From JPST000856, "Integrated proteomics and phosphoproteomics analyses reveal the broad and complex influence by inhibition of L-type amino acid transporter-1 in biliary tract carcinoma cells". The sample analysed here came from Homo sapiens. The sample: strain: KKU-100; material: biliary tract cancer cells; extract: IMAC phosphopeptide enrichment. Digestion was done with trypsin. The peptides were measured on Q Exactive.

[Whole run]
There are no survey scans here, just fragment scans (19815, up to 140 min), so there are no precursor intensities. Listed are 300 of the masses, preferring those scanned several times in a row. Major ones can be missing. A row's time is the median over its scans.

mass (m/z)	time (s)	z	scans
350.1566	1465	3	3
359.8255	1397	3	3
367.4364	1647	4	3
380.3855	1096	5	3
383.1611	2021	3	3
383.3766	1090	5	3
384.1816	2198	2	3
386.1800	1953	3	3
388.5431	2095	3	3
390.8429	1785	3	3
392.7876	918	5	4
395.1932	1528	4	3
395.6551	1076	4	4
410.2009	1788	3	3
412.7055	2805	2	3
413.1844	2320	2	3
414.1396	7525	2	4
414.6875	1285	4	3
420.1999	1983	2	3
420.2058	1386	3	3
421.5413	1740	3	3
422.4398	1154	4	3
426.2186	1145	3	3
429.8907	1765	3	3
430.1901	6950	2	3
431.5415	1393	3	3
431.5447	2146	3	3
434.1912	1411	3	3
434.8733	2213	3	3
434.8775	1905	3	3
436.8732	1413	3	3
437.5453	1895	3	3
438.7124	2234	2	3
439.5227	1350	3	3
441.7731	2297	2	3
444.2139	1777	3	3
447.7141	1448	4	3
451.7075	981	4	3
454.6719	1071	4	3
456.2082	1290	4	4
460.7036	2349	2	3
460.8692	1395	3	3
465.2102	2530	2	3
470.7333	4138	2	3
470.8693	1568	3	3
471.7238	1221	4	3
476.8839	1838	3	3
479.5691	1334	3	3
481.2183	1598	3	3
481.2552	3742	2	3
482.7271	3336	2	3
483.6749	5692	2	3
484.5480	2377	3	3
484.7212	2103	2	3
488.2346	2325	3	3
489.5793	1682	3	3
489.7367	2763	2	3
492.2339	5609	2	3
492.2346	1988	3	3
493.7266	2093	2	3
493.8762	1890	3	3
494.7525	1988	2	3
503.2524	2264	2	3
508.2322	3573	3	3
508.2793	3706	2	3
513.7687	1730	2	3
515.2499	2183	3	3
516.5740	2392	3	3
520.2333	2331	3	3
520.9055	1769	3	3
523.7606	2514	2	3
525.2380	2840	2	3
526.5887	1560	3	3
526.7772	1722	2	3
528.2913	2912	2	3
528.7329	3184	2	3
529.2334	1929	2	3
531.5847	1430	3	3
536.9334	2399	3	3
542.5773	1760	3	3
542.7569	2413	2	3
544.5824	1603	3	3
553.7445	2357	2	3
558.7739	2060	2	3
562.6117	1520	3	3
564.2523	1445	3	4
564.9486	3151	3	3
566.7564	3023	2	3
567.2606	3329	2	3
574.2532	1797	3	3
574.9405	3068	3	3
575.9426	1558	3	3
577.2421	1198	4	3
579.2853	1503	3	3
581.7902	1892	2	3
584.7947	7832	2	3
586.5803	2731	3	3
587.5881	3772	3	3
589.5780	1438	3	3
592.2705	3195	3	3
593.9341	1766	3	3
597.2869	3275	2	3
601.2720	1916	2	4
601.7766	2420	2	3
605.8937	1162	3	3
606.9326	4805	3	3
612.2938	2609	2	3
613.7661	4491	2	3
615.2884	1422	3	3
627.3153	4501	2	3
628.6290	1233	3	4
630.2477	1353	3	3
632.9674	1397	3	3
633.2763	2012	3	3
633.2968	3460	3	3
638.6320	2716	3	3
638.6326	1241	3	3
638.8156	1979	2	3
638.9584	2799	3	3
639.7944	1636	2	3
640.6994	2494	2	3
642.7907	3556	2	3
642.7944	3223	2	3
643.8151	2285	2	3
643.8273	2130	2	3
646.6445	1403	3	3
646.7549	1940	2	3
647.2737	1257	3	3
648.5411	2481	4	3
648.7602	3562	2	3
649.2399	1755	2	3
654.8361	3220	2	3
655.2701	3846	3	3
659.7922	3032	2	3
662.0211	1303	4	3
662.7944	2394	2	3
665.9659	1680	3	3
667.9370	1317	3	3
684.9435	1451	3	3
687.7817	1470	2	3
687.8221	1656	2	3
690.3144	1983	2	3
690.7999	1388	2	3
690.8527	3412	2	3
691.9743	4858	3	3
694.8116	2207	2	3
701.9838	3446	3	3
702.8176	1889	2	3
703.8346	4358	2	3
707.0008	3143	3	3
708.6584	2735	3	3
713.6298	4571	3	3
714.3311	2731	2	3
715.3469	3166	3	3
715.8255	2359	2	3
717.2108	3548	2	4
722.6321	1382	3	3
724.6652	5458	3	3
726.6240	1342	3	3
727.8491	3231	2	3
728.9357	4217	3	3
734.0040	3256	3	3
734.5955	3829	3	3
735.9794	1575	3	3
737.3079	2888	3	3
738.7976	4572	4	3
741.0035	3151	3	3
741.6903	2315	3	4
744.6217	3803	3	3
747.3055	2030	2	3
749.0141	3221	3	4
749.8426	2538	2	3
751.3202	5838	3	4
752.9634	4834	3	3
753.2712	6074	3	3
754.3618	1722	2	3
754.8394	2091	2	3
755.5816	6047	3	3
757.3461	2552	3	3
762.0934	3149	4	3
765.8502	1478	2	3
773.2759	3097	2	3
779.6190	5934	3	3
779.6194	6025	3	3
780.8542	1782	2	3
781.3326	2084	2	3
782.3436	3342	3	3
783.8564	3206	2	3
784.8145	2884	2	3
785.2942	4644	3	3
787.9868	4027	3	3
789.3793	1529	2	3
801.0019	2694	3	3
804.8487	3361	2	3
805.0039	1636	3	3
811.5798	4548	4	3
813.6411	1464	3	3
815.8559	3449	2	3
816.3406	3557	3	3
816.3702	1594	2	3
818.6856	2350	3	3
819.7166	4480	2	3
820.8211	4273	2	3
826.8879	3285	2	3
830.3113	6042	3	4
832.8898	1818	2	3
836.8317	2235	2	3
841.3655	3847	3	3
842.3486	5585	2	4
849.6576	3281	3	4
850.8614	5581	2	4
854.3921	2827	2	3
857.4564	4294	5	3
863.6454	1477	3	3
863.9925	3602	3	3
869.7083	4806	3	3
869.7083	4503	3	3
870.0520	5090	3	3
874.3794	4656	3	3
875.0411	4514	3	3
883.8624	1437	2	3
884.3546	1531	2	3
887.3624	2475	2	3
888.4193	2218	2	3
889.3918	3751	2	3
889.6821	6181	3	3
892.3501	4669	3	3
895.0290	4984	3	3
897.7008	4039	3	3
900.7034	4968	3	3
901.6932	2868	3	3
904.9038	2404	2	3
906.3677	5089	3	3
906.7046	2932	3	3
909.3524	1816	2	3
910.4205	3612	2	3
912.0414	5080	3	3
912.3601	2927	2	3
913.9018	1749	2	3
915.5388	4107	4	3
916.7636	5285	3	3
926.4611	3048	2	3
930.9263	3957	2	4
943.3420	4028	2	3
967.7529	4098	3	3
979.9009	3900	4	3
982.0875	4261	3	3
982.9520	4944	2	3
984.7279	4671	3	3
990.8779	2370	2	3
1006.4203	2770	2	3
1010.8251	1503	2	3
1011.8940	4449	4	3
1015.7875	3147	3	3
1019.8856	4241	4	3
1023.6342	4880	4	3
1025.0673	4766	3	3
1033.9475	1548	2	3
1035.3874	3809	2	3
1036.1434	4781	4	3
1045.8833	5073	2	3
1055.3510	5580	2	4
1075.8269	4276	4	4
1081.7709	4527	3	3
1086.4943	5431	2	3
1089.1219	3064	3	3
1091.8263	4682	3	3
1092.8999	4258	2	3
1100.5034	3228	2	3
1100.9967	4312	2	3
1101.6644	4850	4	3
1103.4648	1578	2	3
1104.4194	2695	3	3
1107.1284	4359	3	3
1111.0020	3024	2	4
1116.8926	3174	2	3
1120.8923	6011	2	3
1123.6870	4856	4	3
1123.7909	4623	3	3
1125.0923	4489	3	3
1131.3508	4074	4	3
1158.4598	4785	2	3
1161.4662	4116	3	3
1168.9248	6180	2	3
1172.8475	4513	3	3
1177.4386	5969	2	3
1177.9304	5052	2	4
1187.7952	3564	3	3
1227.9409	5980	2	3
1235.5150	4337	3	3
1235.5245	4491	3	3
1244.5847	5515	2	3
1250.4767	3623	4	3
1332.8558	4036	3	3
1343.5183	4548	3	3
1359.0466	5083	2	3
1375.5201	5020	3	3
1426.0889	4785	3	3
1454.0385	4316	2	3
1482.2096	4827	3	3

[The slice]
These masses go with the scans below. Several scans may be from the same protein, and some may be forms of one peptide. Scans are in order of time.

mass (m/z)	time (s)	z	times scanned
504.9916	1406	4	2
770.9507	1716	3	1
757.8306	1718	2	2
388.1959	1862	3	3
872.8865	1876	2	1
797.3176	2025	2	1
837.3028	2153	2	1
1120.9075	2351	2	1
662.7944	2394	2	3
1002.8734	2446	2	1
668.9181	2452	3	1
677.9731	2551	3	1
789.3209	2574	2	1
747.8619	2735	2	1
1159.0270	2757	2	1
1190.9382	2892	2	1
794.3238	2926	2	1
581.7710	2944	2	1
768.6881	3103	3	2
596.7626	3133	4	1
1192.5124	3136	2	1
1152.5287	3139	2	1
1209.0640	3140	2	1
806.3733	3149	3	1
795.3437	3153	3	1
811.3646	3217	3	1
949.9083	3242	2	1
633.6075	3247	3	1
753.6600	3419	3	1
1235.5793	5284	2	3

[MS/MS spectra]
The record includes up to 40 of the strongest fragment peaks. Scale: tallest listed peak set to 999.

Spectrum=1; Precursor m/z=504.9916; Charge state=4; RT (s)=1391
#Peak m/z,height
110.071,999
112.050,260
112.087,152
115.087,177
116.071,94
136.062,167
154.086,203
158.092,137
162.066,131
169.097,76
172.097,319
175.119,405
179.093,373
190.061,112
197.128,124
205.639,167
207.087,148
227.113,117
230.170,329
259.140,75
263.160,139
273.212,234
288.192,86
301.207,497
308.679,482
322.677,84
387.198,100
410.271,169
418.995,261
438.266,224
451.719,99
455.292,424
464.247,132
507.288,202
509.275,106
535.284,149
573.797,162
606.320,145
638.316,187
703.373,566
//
Explained peaks:
mz,ion
175.119,y1
464.247,y4
535.284,y5
606.320,y6
703.373,y7
509.275,y10++
573.797,y11++
638.316,y12++
301.207,b1
438.266,b2
158.092,y1-NH3
259.140,y2-NH3
507.288,b3-H3PO4
322.677,b4-H3PO4++
387.198,b5-H3PO4++
451.719,b6-H3PO4++
273.212,a1
410.271,a2
169.097,int PA
110.071,imm H
112.087,imm R-NH3
230.170,tag ion
Leading candidate: (+229.16)-AHS(+79.97)HEEASRPAATSTR (99%)
Source protein: Signal-induced proliferation-associated protein 1 (SIPA1, Q96FS4)

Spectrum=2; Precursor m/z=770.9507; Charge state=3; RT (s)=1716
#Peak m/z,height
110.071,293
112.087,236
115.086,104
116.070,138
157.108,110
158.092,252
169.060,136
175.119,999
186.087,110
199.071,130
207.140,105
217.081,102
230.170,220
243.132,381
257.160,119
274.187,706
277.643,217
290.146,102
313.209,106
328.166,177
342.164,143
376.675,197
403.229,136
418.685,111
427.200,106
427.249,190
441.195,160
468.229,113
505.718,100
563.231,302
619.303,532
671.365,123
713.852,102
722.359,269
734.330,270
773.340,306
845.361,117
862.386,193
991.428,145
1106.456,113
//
Explained peaks: none
Leading candidate: unknown

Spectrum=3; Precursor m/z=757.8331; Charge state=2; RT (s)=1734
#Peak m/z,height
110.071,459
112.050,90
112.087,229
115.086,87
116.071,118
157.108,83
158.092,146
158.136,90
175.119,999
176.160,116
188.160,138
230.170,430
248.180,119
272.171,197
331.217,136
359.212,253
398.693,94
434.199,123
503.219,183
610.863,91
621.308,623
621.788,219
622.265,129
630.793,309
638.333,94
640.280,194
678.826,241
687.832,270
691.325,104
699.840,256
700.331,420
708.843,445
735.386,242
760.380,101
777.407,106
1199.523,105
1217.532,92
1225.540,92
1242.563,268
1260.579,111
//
Explained peaks:
mz,ion
175.119,y1
434.199,y4
359.212,b1
621.308,b3
777.407,b4
157.108,y1-H2O
158.092,y1-NH3
503.219,y5-H3PO4
640.280,y6-H3PO4
398.693,y7-H3PO4++
760.380,b4-NH3
1242.563,b9-H3PO4
621.788,b9-H3PO4++
331.217,a1
708.843,p-H3PO4++
110.071,imm H
112.087,imm R-NH3
230.170,tag ion
Leading candidate: (+229.16)-EFDRHS(+79.97)GSDR (95%); or (+229.16)-EFDRHSGS(+79.97)DR (5%)
The doubt is over which residue is modified.
Source protein: SERPINE1 mRNA-binding protein 1 (SERBP1, Q8NC51)

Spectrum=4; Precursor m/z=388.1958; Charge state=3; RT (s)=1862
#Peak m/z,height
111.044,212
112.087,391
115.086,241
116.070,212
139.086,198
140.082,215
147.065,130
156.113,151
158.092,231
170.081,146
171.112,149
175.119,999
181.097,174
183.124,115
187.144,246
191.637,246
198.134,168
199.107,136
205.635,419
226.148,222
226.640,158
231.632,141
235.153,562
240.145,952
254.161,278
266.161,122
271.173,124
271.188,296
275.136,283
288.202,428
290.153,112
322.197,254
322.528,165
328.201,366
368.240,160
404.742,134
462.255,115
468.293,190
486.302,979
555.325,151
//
Explained peaks:
mz,ion
175.119,y1
288.202,y2
158.092,y1-NH3
271.173,y2-NH3
462.255,b2-H3PO4
112.087,imm R-NH3
Leading candidate: (+229.16)-YS(+79.97)SDLIR (55%); or (+229.16)-YSS(+79.97)DLIR (35%)
The doubt is over which residue is modified.
Source protein: Zinc finger protein 333 (ZNF333, Q96JL9)

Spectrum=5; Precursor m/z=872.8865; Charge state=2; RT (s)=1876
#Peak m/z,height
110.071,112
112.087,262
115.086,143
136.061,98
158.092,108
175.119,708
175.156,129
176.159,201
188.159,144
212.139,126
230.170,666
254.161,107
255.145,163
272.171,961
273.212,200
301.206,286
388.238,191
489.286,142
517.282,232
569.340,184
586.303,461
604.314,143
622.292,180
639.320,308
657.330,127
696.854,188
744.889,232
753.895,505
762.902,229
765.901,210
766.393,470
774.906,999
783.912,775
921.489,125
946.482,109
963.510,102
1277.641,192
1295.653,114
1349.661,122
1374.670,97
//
Explained peaks:
mz,ion
175.119,y1
272.171,y2
301.206,b1
388.238,b2
517.282,b3
158.092,y1-NH3
254.161,y2-H2O
255.145,y2-NH3
639.320,y7-H3PO4
963.510,y10-H3PO4
586.303,b4-H3PO4
273.212,a1
489.286,a3
112.087,imm R-NH3
230.170,tag ion
Leading candidate: (+229.16)-ASES(+79.97)PARGPSGS(+79.97)PR (90%); or (+229.16)-ASES(+79.97)PARGPS(+79.97)GSPR (10%)
The doubt is over which residue is modified.
Source protein: Cytoplasmic dynein 1 light intermediate chain 2 (DYNC1LI2, O43237)

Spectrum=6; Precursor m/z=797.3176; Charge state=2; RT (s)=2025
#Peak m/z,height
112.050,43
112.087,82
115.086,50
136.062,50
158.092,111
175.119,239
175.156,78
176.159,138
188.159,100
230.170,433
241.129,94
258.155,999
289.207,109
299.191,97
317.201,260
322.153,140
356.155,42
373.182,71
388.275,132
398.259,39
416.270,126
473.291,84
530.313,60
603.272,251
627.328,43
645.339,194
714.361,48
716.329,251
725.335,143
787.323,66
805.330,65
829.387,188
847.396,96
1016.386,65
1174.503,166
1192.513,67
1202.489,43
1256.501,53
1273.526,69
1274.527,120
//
Explained peaks:
mz,ion
175.119,y1
322.153,y2
317.201,b1
416.270,b2
473.291,b3
530.313,b4
645.339,b5
158.092,y1-NH3
258.155,y2-CH4SO
373.182,y3-CH4SO
603.272,y5-CH4SO
398.259,b2-H2O
627.328,b5-H2O
714.361,b6-H3PO4
829.387,b7-H3PO4
1174.503,b10-H3PO4
289.207,a1
388.275,a2
112.087,imm R-NH3
230.170,tag ion
Leading candidate: (+229.16)-SVGGDS(+79.97)DTEDM(+15.99)R (55%); or (+229.16)-SVGGDSDT(+79.97)EDM(+15.99)R (45%)
The doubt is over which residue is modified.
Source protein: Protein TASOR (TASOR, Q9UK61)

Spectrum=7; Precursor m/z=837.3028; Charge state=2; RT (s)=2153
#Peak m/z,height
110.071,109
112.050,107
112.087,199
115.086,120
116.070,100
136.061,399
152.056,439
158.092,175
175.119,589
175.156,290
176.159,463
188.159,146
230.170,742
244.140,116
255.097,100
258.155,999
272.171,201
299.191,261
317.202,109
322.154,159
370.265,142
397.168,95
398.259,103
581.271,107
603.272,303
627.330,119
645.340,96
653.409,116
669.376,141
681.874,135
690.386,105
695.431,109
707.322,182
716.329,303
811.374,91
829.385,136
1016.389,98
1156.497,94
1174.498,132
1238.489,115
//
Explained peaks:
mz,ion
175.119,y1
322.154,y2
317.202,b1
645.340,b5
158.092,y1-NH3
258.155,y2-CH4SO
398.259,b2-H2O
627.330,b5-H2O
829.385,b7-H3PO4
112.087,imm R-NH3
230.170,tag ion
Leading candidate: (+229.16)-SVGGDS(+79.97)DT(+79.97)EDM(+15.99)R (50%); or (+229.16)-S(+79.97)VGGDSDT(+79.97)EDM(+15.99)R (35%); or (+229.16)-S(+79.97)VGGDS(+79.97)DTEDM(+15.99)R (5%)
The doubt is over which residue is modified.
Source protein: Protein TASOR (TASOR, Q9UK61)

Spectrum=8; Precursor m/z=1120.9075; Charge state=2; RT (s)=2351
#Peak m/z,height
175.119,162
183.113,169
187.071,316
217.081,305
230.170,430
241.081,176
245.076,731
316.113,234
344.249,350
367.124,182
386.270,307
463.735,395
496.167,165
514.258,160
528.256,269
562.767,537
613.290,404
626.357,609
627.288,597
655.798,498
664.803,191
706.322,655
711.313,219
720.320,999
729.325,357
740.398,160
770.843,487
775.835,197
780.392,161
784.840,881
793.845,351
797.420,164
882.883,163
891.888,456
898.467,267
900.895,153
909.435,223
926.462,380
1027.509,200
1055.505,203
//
Explained peaks:
mz,ion
386.270,b1
245.076,y2-H2O
626.357,b5-H3PO4
706.322,b5-H2O
740.398,b7-H3PO4
797.420,b8-H3PO4
926.462,b9-H3PO4
463.735,b9-H3PO4++
1055.505,b10-H3PO4
528.256,b10-H3PO4++
316.113,int GEE
230.170,tag ion
Leading candidate: (+229.16)-RGGGS(+79.97)GGGEES(+79.97)EGEEVDED (90%)
Source protein: Transcriptional regulator protein Pur-beta (PURB, Q96QR8)

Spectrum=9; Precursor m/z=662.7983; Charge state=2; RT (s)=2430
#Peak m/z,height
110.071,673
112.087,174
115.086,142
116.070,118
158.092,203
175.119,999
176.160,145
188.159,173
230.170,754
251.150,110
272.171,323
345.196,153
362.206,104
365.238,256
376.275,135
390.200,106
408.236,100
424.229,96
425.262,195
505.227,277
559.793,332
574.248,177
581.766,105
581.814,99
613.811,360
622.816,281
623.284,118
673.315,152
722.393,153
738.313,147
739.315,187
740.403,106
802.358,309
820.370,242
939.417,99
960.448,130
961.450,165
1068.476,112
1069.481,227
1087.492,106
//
Explained peaks:
mz,ion
175.119,y1
425.262,y3
820.370,y6
390.200,b1
505.227,b2
158.092,y1-NH3
408.236,y3-NH3
722.393,y6-H3PO4
574.248,b3-H3PO4
673.315,b4-H3PO4
802.358,b5-H3PO4
939.417,b6-H3PO4
362.206,a1
613.811,p-H3PO4++
251.150,int HL
110.071,imm H
112.087,imm R-NH3
230.170,tag ion
Leading candidate: (+229.16)-C(+57.02)DS(+79.97)VEHLR (99%)
Source protein: SH3 domain-binding protein 5-like (SH3BP5L, Q7L8J4)

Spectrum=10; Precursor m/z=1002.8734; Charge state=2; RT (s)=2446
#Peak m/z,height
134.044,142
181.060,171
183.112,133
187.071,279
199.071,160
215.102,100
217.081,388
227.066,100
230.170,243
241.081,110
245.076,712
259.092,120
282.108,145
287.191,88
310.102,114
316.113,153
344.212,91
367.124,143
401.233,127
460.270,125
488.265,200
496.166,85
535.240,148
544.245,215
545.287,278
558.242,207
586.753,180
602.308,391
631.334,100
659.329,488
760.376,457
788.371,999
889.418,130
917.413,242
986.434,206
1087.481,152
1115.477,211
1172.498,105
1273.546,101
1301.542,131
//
Explained peaks:
mz,ion
134.044,y1
287.191,b1
344.212,b2
401.233,b3
488.265,b4
545.287,b5
602.308,b6
659.329,b7
788.371,b8
917.413,b9
245.076,y2-H2O
986.434,b10-H3PO4
1115.477,b11-H3PO4
1172.498,b12-H3PO4
1301.542,b13-H3PO4
460.270,a4
631.334,a7
760.376,a8
889.418,a9
187.071,int GE
215.102,int VD
241.081,int EE-H2O
259.092,int EE
316.113,int GEE
230.170,tag ion
Leading candidate: (+229.16)-GGGSGGGEES(+79.97)EGEEVDED (99%)
Source protein: Transcriptional regulator protein Pur-beta (PURB, Q96QR8)

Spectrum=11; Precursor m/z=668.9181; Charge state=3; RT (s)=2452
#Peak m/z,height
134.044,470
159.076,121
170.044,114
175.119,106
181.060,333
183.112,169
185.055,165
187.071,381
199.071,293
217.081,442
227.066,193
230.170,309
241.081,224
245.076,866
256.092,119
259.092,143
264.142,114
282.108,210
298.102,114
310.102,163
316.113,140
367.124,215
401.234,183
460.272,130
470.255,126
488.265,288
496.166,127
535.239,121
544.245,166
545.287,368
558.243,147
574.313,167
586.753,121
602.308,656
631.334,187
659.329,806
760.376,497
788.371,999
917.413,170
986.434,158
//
The same neutral mass as scan 10, in a different charge state and at about the same time. The peaks in common include that scan's b3, b4, b5, b6, b7, b8, b9 and y1.
Explained peaks:
mz,ion
134.044,y1
401.234,b3
488.265,b4
545.287,b5
602.308,b6
659.329,b7
788.371,b8
917.413,b9
245.076,y2-H2O
470.255,b4-H2O
986.434,b10-H3PO4
460.272,a4
574.313,a6
631.334,a7
760.376,a8
159.076,int GE-CO
187.071,int GE
241.081,int EE-H2O
259.092,int EE
298.102,int GEE-H2O
316.113,int GEE
230.170,tag ion
Leading candidate: (+229.16)-GGGSGGGEES(+79.97)EGEEVDED (99%)
Source protein: Transcriptional regulator protein Pur-beta (PURB, Q96QR8)

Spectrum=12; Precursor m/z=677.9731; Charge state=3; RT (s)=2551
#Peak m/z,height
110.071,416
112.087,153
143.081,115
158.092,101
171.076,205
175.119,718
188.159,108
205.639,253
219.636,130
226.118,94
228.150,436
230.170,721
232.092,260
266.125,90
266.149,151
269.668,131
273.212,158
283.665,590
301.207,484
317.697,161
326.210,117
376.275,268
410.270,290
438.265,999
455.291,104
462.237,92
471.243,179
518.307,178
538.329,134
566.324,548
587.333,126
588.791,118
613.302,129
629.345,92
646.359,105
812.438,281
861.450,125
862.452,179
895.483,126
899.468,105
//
Explained peaks:
mz,ion
175.119,y1
301.207,b1
438.265,b2
219.636,b2++
566.324,b3
283.665,b3++
895.483,b6
158.092,y1-NH3
273.212,a1
410.270,a2
538.329,a3
266.125,int HQ
110.071,imm H
112.087,imm R-NH3
230.170,tag ion
Leading candidate: (+229.16)-AHQITDES(+79.97)LES(+79.97)TRR (40%); or (+229.16)-AHQITDESLES(+79.97)T(+79.97)RR (25%); or (+229.16)-AHQITDES(+79.97)LEST(+79.97)RR (15%)
The doubt is over which residue is modified.
Source protein: Synaptosomal-associated protein 23 (SNAP23, O00161), if the peptide is right

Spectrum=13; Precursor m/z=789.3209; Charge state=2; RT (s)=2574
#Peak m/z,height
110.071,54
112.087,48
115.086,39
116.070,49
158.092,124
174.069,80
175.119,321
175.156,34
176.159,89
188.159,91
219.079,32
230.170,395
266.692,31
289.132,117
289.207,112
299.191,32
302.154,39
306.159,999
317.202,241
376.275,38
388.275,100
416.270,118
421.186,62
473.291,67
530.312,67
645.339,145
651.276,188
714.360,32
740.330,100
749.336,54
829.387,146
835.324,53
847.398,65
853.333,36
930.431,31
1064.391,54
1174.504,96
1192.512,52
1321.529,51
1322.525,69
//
Explained peaks:
mz,ion
175.119,y1
306.159,y2
421.186,y3
651.276,y5
317.202,b1
416.270,b2
473.291,b3
530.312,b4
645.339,b5
158.092,y1-NH3
289.132,y2-NH3
835.324,y7-H3PO4
1064.391,y10-H3PO4
714.360,b6-H3PO4
829.387,b7-H3PO4
930.431,b8-H3PO4
1174.504,b10-H3PO4
289.207,a1
388.275,a2
740.330,p-H3PO4++
112.087,imm R-NH3
230.170,tag ion
Leading candidate: (+229.16)-SVGGDS(+79.97)DTEDMR (98%)
Source protein: Protein TASOR (TASOR, Q9UK61)

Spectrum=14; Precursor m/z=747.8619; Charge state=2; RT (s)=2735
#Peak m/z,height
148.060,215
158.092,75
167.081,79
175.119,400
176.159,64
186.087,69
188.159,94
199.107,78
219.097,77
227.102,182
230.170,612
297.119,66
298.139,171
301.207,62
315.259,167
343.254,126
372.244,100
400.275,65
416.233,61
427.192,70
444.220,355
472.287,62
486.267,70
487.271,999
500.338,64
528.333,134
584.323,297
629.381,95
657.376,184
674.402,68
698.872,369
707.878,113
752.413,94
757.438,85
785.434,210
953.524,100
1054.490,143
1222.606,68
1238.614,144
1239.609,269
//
Explained peaks:
mz,ion
175.119,y1
444.220,y4
343.254,b1
400.275,b2
528.333,b3
657.376,b4
785.434,b5
158.092,y1-NH3
427.192,y4-NH3
1054.490,y10-H3PO4
953.524,b7-H3PO4
315.259,a1
500.338,a3
629.381,a4
757.438,a5
698.872,p-H3PO4++
230.170,tag ion
Leading candidate: (+229.16)-IGQEQVS(+79.97)PGDR (99%)
Source protein: Zinc finger protein 264 (ZNF264, O43296)

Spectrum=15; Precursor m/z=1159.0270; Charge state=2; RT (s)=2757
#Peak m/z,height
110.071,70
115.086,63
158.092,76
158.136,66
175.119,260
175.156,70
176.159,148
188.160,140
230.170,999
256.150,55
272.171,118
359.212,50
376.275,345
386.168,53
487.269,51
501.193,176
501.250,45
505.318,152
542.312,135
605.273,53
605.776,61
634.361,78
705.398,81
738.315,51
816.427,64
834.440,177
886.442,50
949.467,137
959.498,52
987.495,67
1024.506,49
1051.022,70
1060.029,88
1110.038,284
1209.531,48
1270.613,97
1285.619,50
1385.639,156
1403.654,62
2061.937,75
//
Explained peaks: none
Leading candidate: not identified

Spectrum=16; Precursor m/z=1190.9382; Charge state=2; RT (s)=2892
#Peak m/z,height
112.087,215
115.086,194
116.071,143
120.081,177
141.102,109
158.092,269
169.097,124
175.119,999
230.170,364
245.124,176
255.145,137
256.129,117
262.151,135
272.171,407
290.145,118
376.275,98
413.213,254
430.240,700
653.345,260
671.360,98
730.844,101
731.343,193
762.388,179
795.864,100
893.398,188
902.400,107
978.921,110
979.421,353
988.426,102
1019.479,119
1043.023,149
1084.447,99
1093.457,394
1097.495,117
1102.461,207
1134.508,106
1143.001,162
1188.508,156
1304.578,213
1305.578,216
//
Explained peaks:
mz,ion
175.119,y1
262.151,y2
430.240,y4
762.388,y7
1019.479,y9
1304.578,y14
730.844,y15++
158.092,y1-NH3
245.124,y2-NH3
413.213,y4-NH3
256.129,int PAS
112.087,imm R-NH3
120.081,imm F
1305.578,y14 iso1
Leading candidate: (+42.01)-ADGDS(+79.97)GS(+79.97)ERGGGGGPC(+57.02)GFQPASR (90%)
Source protein: Transcriptional regulator protein Pur-beta (PURB, Q96QR8)

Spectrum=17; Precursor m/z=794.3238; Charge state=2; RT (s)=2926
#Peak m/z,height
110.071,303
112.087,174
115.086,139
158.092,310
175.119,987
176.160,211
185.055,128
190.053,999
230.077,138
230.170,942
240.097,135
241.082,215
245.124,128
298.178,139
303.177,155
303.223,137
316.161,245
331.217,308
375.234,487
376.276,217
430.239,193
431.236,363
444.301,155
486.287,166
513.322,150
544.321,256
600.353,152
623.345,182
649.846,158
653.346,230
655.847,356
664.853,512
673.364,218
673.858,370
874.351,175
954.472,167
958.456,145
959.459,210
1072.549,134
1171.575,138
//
Explained peaks:
mz,ion
175.119,y1
303.177,y2
431.236,y3
544.321,y4
673.364,y5
190.053,b1
158.092,y1-NH3
958.456,y8-H3PO4
241.082,b2-CH4SO
112.087,imm R-NH3
Leading candidate: (+42.01)-M(+15.99)DNLS(+79.97)SEEIQQR (75%); or (+42.01)-M(+15.99)DNLSS(+79.97)EEIQQR (25%)
The doubt is over which residue is modified.
Source protein: Synaptosomal-associated protein 23 (SNAP23, O00161)

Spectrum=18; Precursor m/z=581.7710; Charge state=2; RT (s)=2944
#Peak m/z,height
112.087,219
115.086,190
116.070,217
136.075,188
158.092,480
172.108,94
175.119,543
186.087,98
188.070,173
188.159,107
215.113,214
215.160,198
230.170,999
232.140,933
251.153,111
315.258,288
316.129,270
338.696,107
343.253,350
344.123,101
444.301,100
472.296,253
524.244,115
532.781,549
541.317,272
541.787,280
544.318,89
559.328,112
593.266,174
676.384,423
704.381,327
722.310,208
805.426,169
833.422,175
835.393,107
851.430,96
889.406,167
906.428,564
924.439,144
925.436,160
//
Explained peaks:
mz,ion
175.119,y1
232.140,y2
524.244,y4
343.253,b1
472.296,b2
158.092,y1-NH3
215.113,y2-NH3
593.266,y5-H3PO4
722.310,y6-H3PO4
541.317,b3-H3PO4
704.381,b4-H3PO4
833.422,b5-H3PO4
315.258,a1
444.301,a2
532.781,p-H3PO4++
112.087,imm R-NH3
136.075,imm Y
230.170,tag ion
Leading candidate: (+229.16)-IES(+79.97)YEGR (99%)
Source protein: STARD3 N-terminal-like protein (STARD3NL, O95772)

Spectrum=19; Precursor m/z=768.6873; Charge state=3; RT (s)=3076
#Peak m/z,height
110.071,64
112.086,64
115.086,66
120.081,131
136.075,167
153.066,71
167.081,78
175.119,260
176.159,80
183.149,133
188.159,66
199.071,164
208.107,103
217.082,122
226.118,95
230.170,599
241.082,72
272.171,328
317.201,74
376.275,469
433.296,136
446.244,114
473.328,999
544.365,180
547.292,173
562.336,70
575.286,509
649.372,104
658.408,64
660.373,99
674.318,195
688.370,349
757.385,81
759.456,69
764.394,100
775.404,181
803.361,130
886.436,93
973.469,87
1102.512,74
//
Explained peaks:
mz,ion
376.275,y1
473.328,y2
544.365,y3
658.408,y4
759.456,y5
317.201,b1
446.244,b2
575.286,b3
688.370,b4
775.404,b5
757.385,b5-H2O
886.436,b6-H2O
973.469,b7-H3PO4
1102.512,b8-H3PO4
547.292,a3
660.373,a4
199.071,int SE-H2O
217.082,int SE
230.170,tag ion
Leading candidate: (+229.16)-SEEISES(+79.97)ESEETNAPK(+229.16) (75%); or (+229.16)-SEEISESES(+79.97)EETNAPK(+229.16) (15%); or (+229.16)-SEEIS(+79.97)ESESEETNAPK(+229.16) (5%)
The doubt is over which residue is modified.
Source protein: Atrophin-1 (ATN1, P54259)

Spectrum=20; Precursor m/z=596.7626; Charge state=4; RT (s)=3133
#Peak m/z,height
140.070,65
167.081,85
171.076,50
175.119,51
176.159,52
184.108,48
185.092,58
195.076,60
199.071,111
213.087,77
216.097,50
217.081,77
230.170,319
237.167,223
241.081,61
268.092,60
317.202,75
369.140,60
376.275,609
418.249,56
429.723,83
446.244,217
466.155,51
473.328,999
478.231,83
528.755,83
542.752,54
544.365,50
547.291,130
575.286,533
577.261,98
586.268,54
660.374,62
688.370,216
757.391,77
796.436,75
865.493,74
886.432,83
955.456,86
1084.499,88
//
Explained peaks:
mz,ion
376.275,y1
473.328,y2
237.167,y2++
544.365,y3
317.202,b1
446.244,b2
575.286,b3
688.370,b4
757.391,b5-H3PO4
886.432,b6-H3PO4
418.249,a2
547.291,a3
660.374,a4
199.071,int ES-H2O
216.097,int TN
217.081,int ES
230.170,tag ion
Leading candidate: (+229.16)-SEEIS(+79.97)ES(+79.97)ESEETNAPK(+229.16) (30%); or (+229.16)-SEEIS(+79.97)ESES(+79.97)EETNAPK(+229.16) (25%); or (+229.16)-SEEIS(+79.97)ESESEET(+79.97)NAPK(+229.16) (15%); or (+229.16)-SEEISES(+79.97)ES(+79.97)EETNAPK(+229.16) (10%)
The doubt is over which residue is modified.
Source protein: Atrophin-1 (ATN1, P54259)

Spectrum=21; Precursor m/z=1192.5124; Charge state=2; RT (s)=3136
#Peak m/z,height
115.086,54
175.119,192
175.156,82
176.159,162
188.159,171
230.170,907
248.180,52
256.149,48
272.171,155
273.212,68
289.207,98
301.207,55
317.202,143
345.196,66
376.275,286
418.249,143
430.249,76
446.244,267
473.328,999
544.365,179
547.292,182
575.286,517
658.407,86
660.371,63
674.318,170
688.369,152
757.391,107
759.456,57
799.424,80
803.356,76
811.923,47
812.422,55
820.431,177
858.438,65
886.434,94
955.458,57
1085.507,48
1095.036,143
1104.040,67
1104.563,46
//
Explained peaks:
mz,ion
376.275,y1
473.328,y2
544.365,y3
658.407,y4
759.456,y5
1104.563,y8
317.202,b1
446.244,b2
575.286,b3
688.369,b4
757.391,b5-H3PO4
886.434,b6-H3PO4
289.207,a1
418.249,a2
547.292,a3
660.371,a4
230.170,tag ion
Leading candidate: (+229.16)-SEEIS(+79.97)ES(+79.97)ESEETNAPK(+229.16) (85%); or (+229.16)-SEEIS(+79.97)ESES(+79.97)EETNAPK(+229.16) (10%)
The doubt is over which residue is modified.
Source protein: Atrophin-1 (ATN1, P54259)

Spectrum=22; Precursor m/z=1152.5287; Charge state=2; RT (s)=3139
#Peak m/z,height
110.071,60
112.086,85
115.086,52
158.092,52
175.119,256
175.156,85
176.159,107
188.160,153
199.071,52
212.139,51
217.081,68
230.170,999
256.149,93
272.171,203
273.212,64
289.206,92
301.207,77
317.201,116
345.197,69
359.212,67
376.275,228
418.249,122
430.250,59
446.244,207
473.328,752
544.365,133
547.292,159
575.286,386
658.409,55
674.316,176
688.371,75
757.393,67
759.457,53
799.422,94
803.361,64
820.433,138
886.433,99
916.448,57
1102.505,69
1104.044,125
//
Compared with scan 21, this peptide measures about 79.97 Da lighter. Recurring here: scan 21's b2, b3, b4, y1, y2, y3, y4 and y5.
Explained peaks:
mz,ion
376.275,y1
473.328,y2
544.365,y3
658.409,y4
759.457,y5
317.201,b1
446.244,b2
575.286,b3
688.371,b4
757.393,b5-H3PO4
886.433,b6-H3PO4
1102.505,b8-H3PO4
289.206,a1
418.249,a2
547.292,a3
199.071,int ES-H2O
217.081,int ES
230.170,tag ion
Leading candidate: (+229.16)-SEEIS(+79.97)ESESEETNAPK(+229.16) (75%); or (+229.16)-SEEISES(+79.97)ESEETNAPK(+229.16) (15%); or (+229.16)-SEEISESES(+79.97)EETNAPK(+229.16) (5%)
The doubt is over which residue is modified.
Source protein: Atrophin-1 (ATN1, P54259)

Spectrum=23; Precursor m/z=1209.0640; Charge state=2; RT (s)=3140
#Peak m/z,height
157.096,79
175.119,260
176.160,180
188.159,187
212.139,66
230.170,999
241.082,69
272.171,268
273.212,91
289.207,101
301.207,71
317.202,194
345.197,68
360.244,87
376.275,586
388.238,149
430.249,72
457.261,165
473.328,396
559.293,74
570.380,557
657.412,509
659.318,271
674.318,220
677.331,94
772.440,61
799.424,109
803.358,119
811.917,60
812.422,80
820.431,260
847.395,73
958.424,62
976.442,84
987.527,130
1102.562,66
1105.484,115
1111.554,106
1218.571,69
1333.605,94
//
Explained peaks:
mz,ion
376.275,y1
473.328,y2
570.380,y3
657.412,y4
772.440,y5
987.527,y7
317.202,b1
388.238,b2
677.331,b5
457.261,b3-H2O
659.318,b5-H2O
847.395,b7-H3PO4
976.442,b8-H3PO4
1105.484,b9-H3PO4
1218.571,b10-H3PO4
289.207,a1
360.244,a2
230.170,tag ion
Leading candidate: (+229.16)-SASSDT(+79.97)SEELNSQDSPPK(+229.16) (40%); or (+229.16)-SAS(+79.97)SDTSEELNSQDSPPK(+229.16) (30%); or (+229.16)-SASSDTS(+79.97)EELNSQDSPPK(+229.16) (20%); or (+229.16)-SASS(+79.97)DTSEELNSQDSPPK(+229.16) (5%)
The doubt is over which residue is modified.
Source protein: Na(+)/H(+) exchange regulatory cofactor NHE-RF1 (NHERF1, O14745)

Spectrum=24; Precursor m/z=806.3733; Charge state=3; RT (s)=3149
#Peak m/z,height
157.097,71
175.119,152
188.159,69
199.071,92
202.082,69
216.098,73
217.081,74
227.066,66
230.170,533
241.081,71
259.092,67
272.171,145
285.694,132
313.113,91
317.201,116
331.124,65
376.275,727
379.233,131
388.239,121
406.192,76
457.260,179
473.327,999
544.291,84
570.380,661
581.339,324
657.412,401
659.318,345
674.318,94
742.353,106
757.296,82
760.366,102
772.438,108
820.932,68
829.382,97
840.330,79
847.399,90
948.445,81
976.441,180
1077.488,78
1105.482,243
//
Explained peaks:
mz,ion
376.275,y1
473.327,y2
570.380,y3
285.694,y3++
657.412,y4
772.438,y5
317.201,b1
388.239,b2
757.296,b5
457.260,b3-H3PO4
544.291,b4-H3PO4
659.318,b5-H3PO4
760.366,b6-H3PO4
840.330,b6-H2O
847.399,b7-H3PO4
976.441,b8-H3PO4
1105.482,b9-H3PO4
199.071,int DT-H2O
202.082,int NS
216.098,int SQ
217.081,int DT
241.081,int EE-H2O
259.092,int EE
313.113,int SQD-H2O
331.124,int SQD
230.170,tag ion
Leading candidate: (+229.16)-SAS(+79.97)SDTSEELNSQDSPPK(+229.16) (80%); or (+229.16)-SASS(+79.97)DTSEELNSQDSPPK(+229.16) (15%)
The doubt is over which residue is modified.
Source protein: Na(+)/H(+) exchange regulatory cofactor NHE-RF1 (NHERF1, O14745)

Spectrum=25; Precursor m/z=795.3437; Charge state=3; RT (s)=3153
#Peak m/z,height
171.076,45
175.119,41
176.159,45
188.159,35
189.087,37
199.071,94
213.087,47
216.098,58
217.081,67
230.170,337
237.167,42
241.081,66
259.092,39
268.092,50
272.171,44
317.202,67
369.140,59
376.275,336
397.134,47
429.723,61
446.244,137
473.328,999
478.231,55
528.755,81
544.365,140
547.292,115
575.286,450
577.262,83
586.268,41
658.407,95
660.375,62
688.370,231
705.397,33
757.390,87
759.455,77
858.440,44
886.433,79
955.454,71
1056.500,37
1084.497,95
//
Explained peaks:
mz,ion
376.275,y1
473.328,y2
237.167,y2++
544.365,y3
658.407,y4
759.455,y5
317.202,b1
446.244,b2
575.286,b3
688.370,b4
757.390,b5-H3PO4
886.433,b6-H3PO4
547.292,a3
660.375,a4
189.087,int ES-CO
199.071,int ES-H2O
216.098,int TN
217.081,int ES
241.081,int EE-H2O
259.092,int EE
230.170,tag ion
Leading candidate: (+229.16)-SEEIS(+79.97)ESES(+79.97)EETNAPK(+229.16) (45%); or (+229.16)-SEEIS(+79.97)ES(+79.97)ESEETNAPK(+229.16) (40%); or (+229.16)-SEEISES(+79.97)ES(+79.97)EETNAPK(+229.16) (10%)
The doubt is over which residue is modified.
Source protein: Atrophin-1 (ATN1, P54259)

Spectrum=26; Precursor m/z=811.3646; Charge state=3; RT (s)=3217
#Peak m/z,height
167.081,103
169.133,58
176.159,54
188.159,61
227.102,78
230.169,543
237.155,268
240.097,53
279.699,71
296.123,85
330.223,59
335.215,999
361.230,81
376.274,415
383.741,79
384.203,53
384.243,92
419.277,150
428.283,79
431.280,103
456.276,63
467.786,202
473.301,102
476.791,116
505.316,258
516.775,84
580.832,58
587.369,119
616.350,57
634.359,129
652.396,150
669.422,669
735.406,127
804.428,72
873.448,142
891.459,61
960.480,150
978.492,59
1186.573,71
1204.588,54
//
Explained peaks:
mz,ion
376.274,y1
505.316,y2
634.359,y3
735.406,y4
473.301,b2
237.155,b2++
384.203,b4++
616.350,y3-H2O
804.428,y5-H3PO4
891.459,y6-H3PO4
978.492,y7-H3PO4
1204.588,y9-H3PO4
456.276,b2-NH3
669.422,b4-H3PO4
335.215,b4-H3PO4++
383.741,b5-H3PO4++
516.775,b7-H3PO4++
227.102,int PE
230.169,tag ion
Leading candidate: (+229.16)-SRLT(+79.97)PVS(+79.97)PESSS(+79.97)TEEK(+229.16) (65%); or (+229.16)-SRLT(+79.97)PVS(+79.97)PESS(+79.97)STEEK(+229.16) (20%); or (+229.16)-SRLT(+79.97)PVS(+79.97)PES(+79.97)SSTEEK(+229.16) (10%)
The doubt is over which residue is modified.
Source protein: Sequestosome-1 (SQSTM1, Q13501)

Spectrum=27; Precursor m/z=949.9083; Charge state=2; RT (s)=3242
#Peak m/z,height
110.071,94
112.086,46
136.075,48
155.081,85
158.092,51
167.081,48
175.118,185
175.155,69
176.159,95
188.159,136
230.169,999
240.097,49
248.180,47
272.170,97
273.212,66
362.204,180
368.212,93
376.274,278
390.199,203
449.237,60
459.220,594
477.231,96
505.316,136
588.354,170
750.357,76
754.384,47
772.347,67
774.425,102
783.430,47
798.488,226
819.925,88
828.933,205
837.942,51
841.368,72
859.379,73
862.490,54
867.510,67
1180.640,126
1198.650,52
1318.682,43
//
Explained peaks:
mz,ion
376.274,y1
505.316,y2
862.490,y5
390.199,b1
477.231,b2
588.354,y3-CH4SO
798.488,y5-CH4SO
459.220,b2-H2O
772.347,b5-H3PO4
362.204,a1
449.237,a2
230.169,tag ion
Leading candidate: (+229.16)-C(+57.02)SPS(+79.97)ES(+79.97)PLM(+15.99)EK(+229.16) (55%); or (+229.16)-C(+57.02)S(+79.97)PSES(+79.97)PLM(+15.99)EK(+229.16) (40%)
The doubt is over which residue is modified.
Source protein: Sodium-dependent phosphate transporter 1 (SLC20A1, Q8WUM9)

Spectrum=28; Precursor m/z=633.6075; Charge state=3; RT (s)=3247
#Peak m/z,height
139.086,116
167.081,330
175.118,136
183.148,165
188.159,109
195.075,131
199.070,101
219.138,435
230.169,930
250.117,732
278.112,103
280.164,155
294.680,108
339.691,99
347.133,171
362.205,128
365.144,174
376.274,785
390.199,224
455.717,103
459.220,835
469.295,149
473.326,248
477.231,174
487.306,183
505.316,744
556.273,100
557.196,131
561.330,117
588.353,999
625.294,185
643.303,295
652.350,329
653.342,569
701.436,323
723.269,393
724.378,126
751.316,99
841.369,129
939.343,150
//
Explained peaks:
mz,ion
376.274,y1
505.316,y2
652.350,y3
390.199,b1
557.196,b2
487.306,y2-H2O
588.353,y3-CH4SO
701.436,y4-CH4SO
459.220,b2-H3PO4
556.273,b3-H3PO4
643.303,b4-H3PO4
723.269,b4-H2O
939.343,b6-H3PO4
362.205,a1
230.169,tag ion
Leading candidate: (+229.16)-C(+57.02)S(+79.97)PSES(+79.97)PLM(+15.99)EK(+229.16) (95%)
Source protein: Sodium-dependent phosphate transporter 1 (SLC20A1, Q8WUM9)

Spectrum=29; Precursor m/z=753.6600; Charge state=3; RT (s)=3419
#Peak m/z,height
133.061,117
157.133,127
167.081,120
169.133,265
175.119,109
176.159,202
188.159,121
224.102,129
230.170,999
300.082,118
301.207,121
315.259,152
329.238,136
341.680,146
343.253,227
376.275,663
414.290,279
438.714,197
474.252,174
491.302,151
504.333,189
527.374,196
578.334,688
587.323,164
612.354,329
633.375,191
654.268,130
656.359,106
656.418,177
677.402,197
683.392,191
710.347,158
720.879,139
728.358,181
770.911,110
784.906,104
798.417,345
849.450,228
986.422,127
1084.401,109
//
Explained peaks:
mz,ion
133.061,y1
343.253,b1
414.290,b2
527.374,b3
656.418,b4
656.359,b10++
720.879,b11++
784.906,b12++
315.259,a1
230.170,tag ion
Leading candidate: (+229.16)-IALESEGRPEEQM(+15.99)ES(+79.97)DN (99%)
Source protein: Sequestosome-1 (SQSTM1, Q13501)

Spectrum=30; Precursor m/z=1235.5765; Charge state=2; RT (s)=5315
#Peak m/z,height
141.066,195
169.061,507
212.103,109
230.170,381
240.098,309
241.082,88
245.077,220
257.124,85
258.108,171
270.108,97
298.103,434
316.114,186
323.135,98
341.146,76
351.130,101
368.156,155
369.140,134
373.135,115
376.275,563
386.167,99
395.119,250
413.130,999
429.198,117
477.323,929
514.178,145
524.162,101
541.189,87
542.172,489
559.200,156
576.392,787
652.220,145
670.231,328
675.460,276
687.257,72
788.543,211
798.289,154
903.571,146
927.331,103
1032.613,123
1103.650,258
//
Explained peaks:
mz,ion
376.275,y1
477.323,y2
576.392,y3
675.460,y4
788.543,y5
903.571,y6
1032.613,y7
1103.650,y8
169.061,b2-H3PO4
298.103,b3-H3PO4
413.130,b4-H3PO4
542.172,b5-H3PO4
670.231,b6-H3PO4
798.289,b7-H3PO4
927.331,b8-H3PO4
240.098,int EQ-H2O
245.077,int ED
257.124,int QQ
258.108,int EQ
316.114,int AED
368.156,int EQQ-H2O
373.135,int DEQ
386.167,int EQQ
429.198,int IAED
230.170,tag ion
Leading candidate: (+42.01)-S(+79.97)GEDEQQEQTIAEDLVVTK(+229.16) (99%)
Source protein: Proliferation-associated protein 2G4 (PA2G4, Q9UQ80)

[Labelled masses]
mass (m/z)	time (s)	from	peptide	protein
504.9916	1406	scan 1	(+229.16)-AHS(+79.97)HEEASRPAATSTR	SIPA1
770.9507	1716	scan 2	unlabelled	-
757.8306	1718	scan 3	(+229.16)-EFDRHS(+79.97)GSDR (site uncertain)	SERBP1
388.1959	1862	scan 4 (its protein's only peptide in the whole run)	(+229.16)-YS(+79.97)SDLIR (site uncertain)	ZNF333 (rests on one peptide)
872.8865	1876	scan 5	(+229.16)-ASES(+79.97)PARGPSGS(+79.97)PR (site uncertain)	DYNC1LI2
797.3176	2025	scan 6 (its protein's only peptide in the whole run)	(+229.16)-SVGGDS(+79.97)DTEDM(+15.99)R (site uncertain)	TASOR (rests on one peptide)
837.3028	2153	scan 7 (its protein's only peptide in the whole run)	(+229.16)-SVGGDS(+79.97)DT(+79.97)EDM(+15.99)R (site uncertain)	TASOR (rests on one peptide)
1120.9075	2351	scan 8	(+229.16)-RGGGS(+79.97)GGGEES(+79.97)EGEEVDED	PURB
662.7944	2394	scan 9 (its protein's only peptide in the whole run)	(+229.16)-C(+57.02)DS(+79.97)VEHLR	SH3BP5L (rests on one peptide)
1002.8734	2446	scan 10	(+229.16)-GGGSGGGEES(+79.97)EGEEVDED	PURB
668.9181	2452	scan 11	(+229.16)-GGGSGGGEES(+79.97)EGEEVDED	PURB
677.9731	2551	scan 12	(+229.16)-AHQITDES(+79.97)LES(+79.97)TRR (only a guess)	SNAP23, if the peptide is right
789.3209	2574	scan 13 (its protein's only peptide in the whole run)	(+229.16)-SVGGDS(+79.97)DTEDMR	TASOR (rests on one peptide)
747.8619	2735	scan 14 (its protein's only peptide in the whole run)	(+229.16)-IGQEQVS(+79.97)PGDR	ZNF264 (rests on one peptide)
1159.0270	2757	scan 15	unlabelled	-
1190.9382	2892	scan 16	(+42.01)-ADGDS(+79.97)GS(+79.97)ERGGGGGPC(+57.02)GFQPASR	PURB
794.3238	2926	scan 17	(+42.01)-M(+15.99)DNLS(+79.97)SEEIQQR (site uncertain)	SNAP23
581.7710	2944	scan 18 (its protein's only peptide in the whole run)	(+229.16)-IES(+79.97)YEGR	STARD3NL (rests on one peptide)
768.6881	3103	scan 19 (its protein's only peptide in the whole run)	(+229.16)-SEEISES(+79.97)ESEETNAPK(+229.16) (site uncertain)	ATN1 (rests on one peptide)
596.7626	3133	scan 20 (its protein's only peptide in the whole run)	(+229.16)-SEEIS(+79.97)ES(+79.97)ESEETNAPK(+229.16) (site uncertain)	ATN1 (rests on one peptide)
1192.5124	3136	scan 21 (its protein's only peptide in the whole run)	(+229.16)-SEEIS(+79.97)ES(+79.97)ESEETNAPK(+229.16) (site uncertain)	ATN1 (rests on one peptide)
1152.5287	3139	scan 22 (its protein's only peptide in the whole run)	(+229.16)-SEEIS(+79.97)ESESEETNAPK(+229.16) (site uncertain)	ATN1 (rests on one peptide)
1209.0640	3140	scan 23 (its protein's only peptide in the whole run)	(+229.16)-SASSDT(+79.97)SEELNSQDSPPK(+229.16) (site uncertain)	NHERF1 (rests on one peptide)
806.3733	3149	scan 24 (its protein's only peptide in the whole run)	(+229.16)-SAS(+79.97)SDTSEELNSQDSPPK(+229.16) (site uncertain)	NHERF1 (rests on one peptide)
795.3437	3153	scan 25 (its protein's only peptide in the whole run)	(+229.16)-SEEIS(+79.97)ESES(+79.97)EETNAPK(+229.16) (site uncertain)	ATN1 (rests on one peptide)
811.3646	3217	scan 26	(+229.16)-SRLT(+79.97)PVS(+79.97)PESSS(+79.97)TEEK(+229.16) (site uncertain)	SQSTM1
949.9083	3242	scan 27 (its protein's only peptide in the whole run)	(+229.16)-C(+57.02)SPS(+79.97)ES(+79.97)PLM(+15.99)EK(+229.16) (site uncertain)	SLC20A1 (rests on one peptide)
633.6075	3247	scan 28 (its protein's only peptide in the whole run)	(+229.16)-C(+57.02)S(+79.97)PSES(+79.97)PLM(+15.99)EK(+229.16)	SLC20A1 (rests on one peptide)
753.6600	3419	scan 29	(+229.16)-IALESEGRPEEQM(+15.99)ES(+79.97)DN	SQSTM1
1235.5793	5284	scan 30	(+42.01)-S(+79.97)GEDEQQEQTIAEDLVVTK(+229.16)	PA2G4

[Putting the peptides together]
- Scans 8, 10, 11 and 16: 3 peptides of Transcriptional regulator protein Pur-beta (PURB, Q96QR8). These scans cover residues 2-24 and 294-312 of its 312 residues.
- Scans 26 and 29: 2 peptides of Sequestosome-1 (SQSTM1, Q13501). These scans cover residues 266-281 and 314-330 of its 440 residues.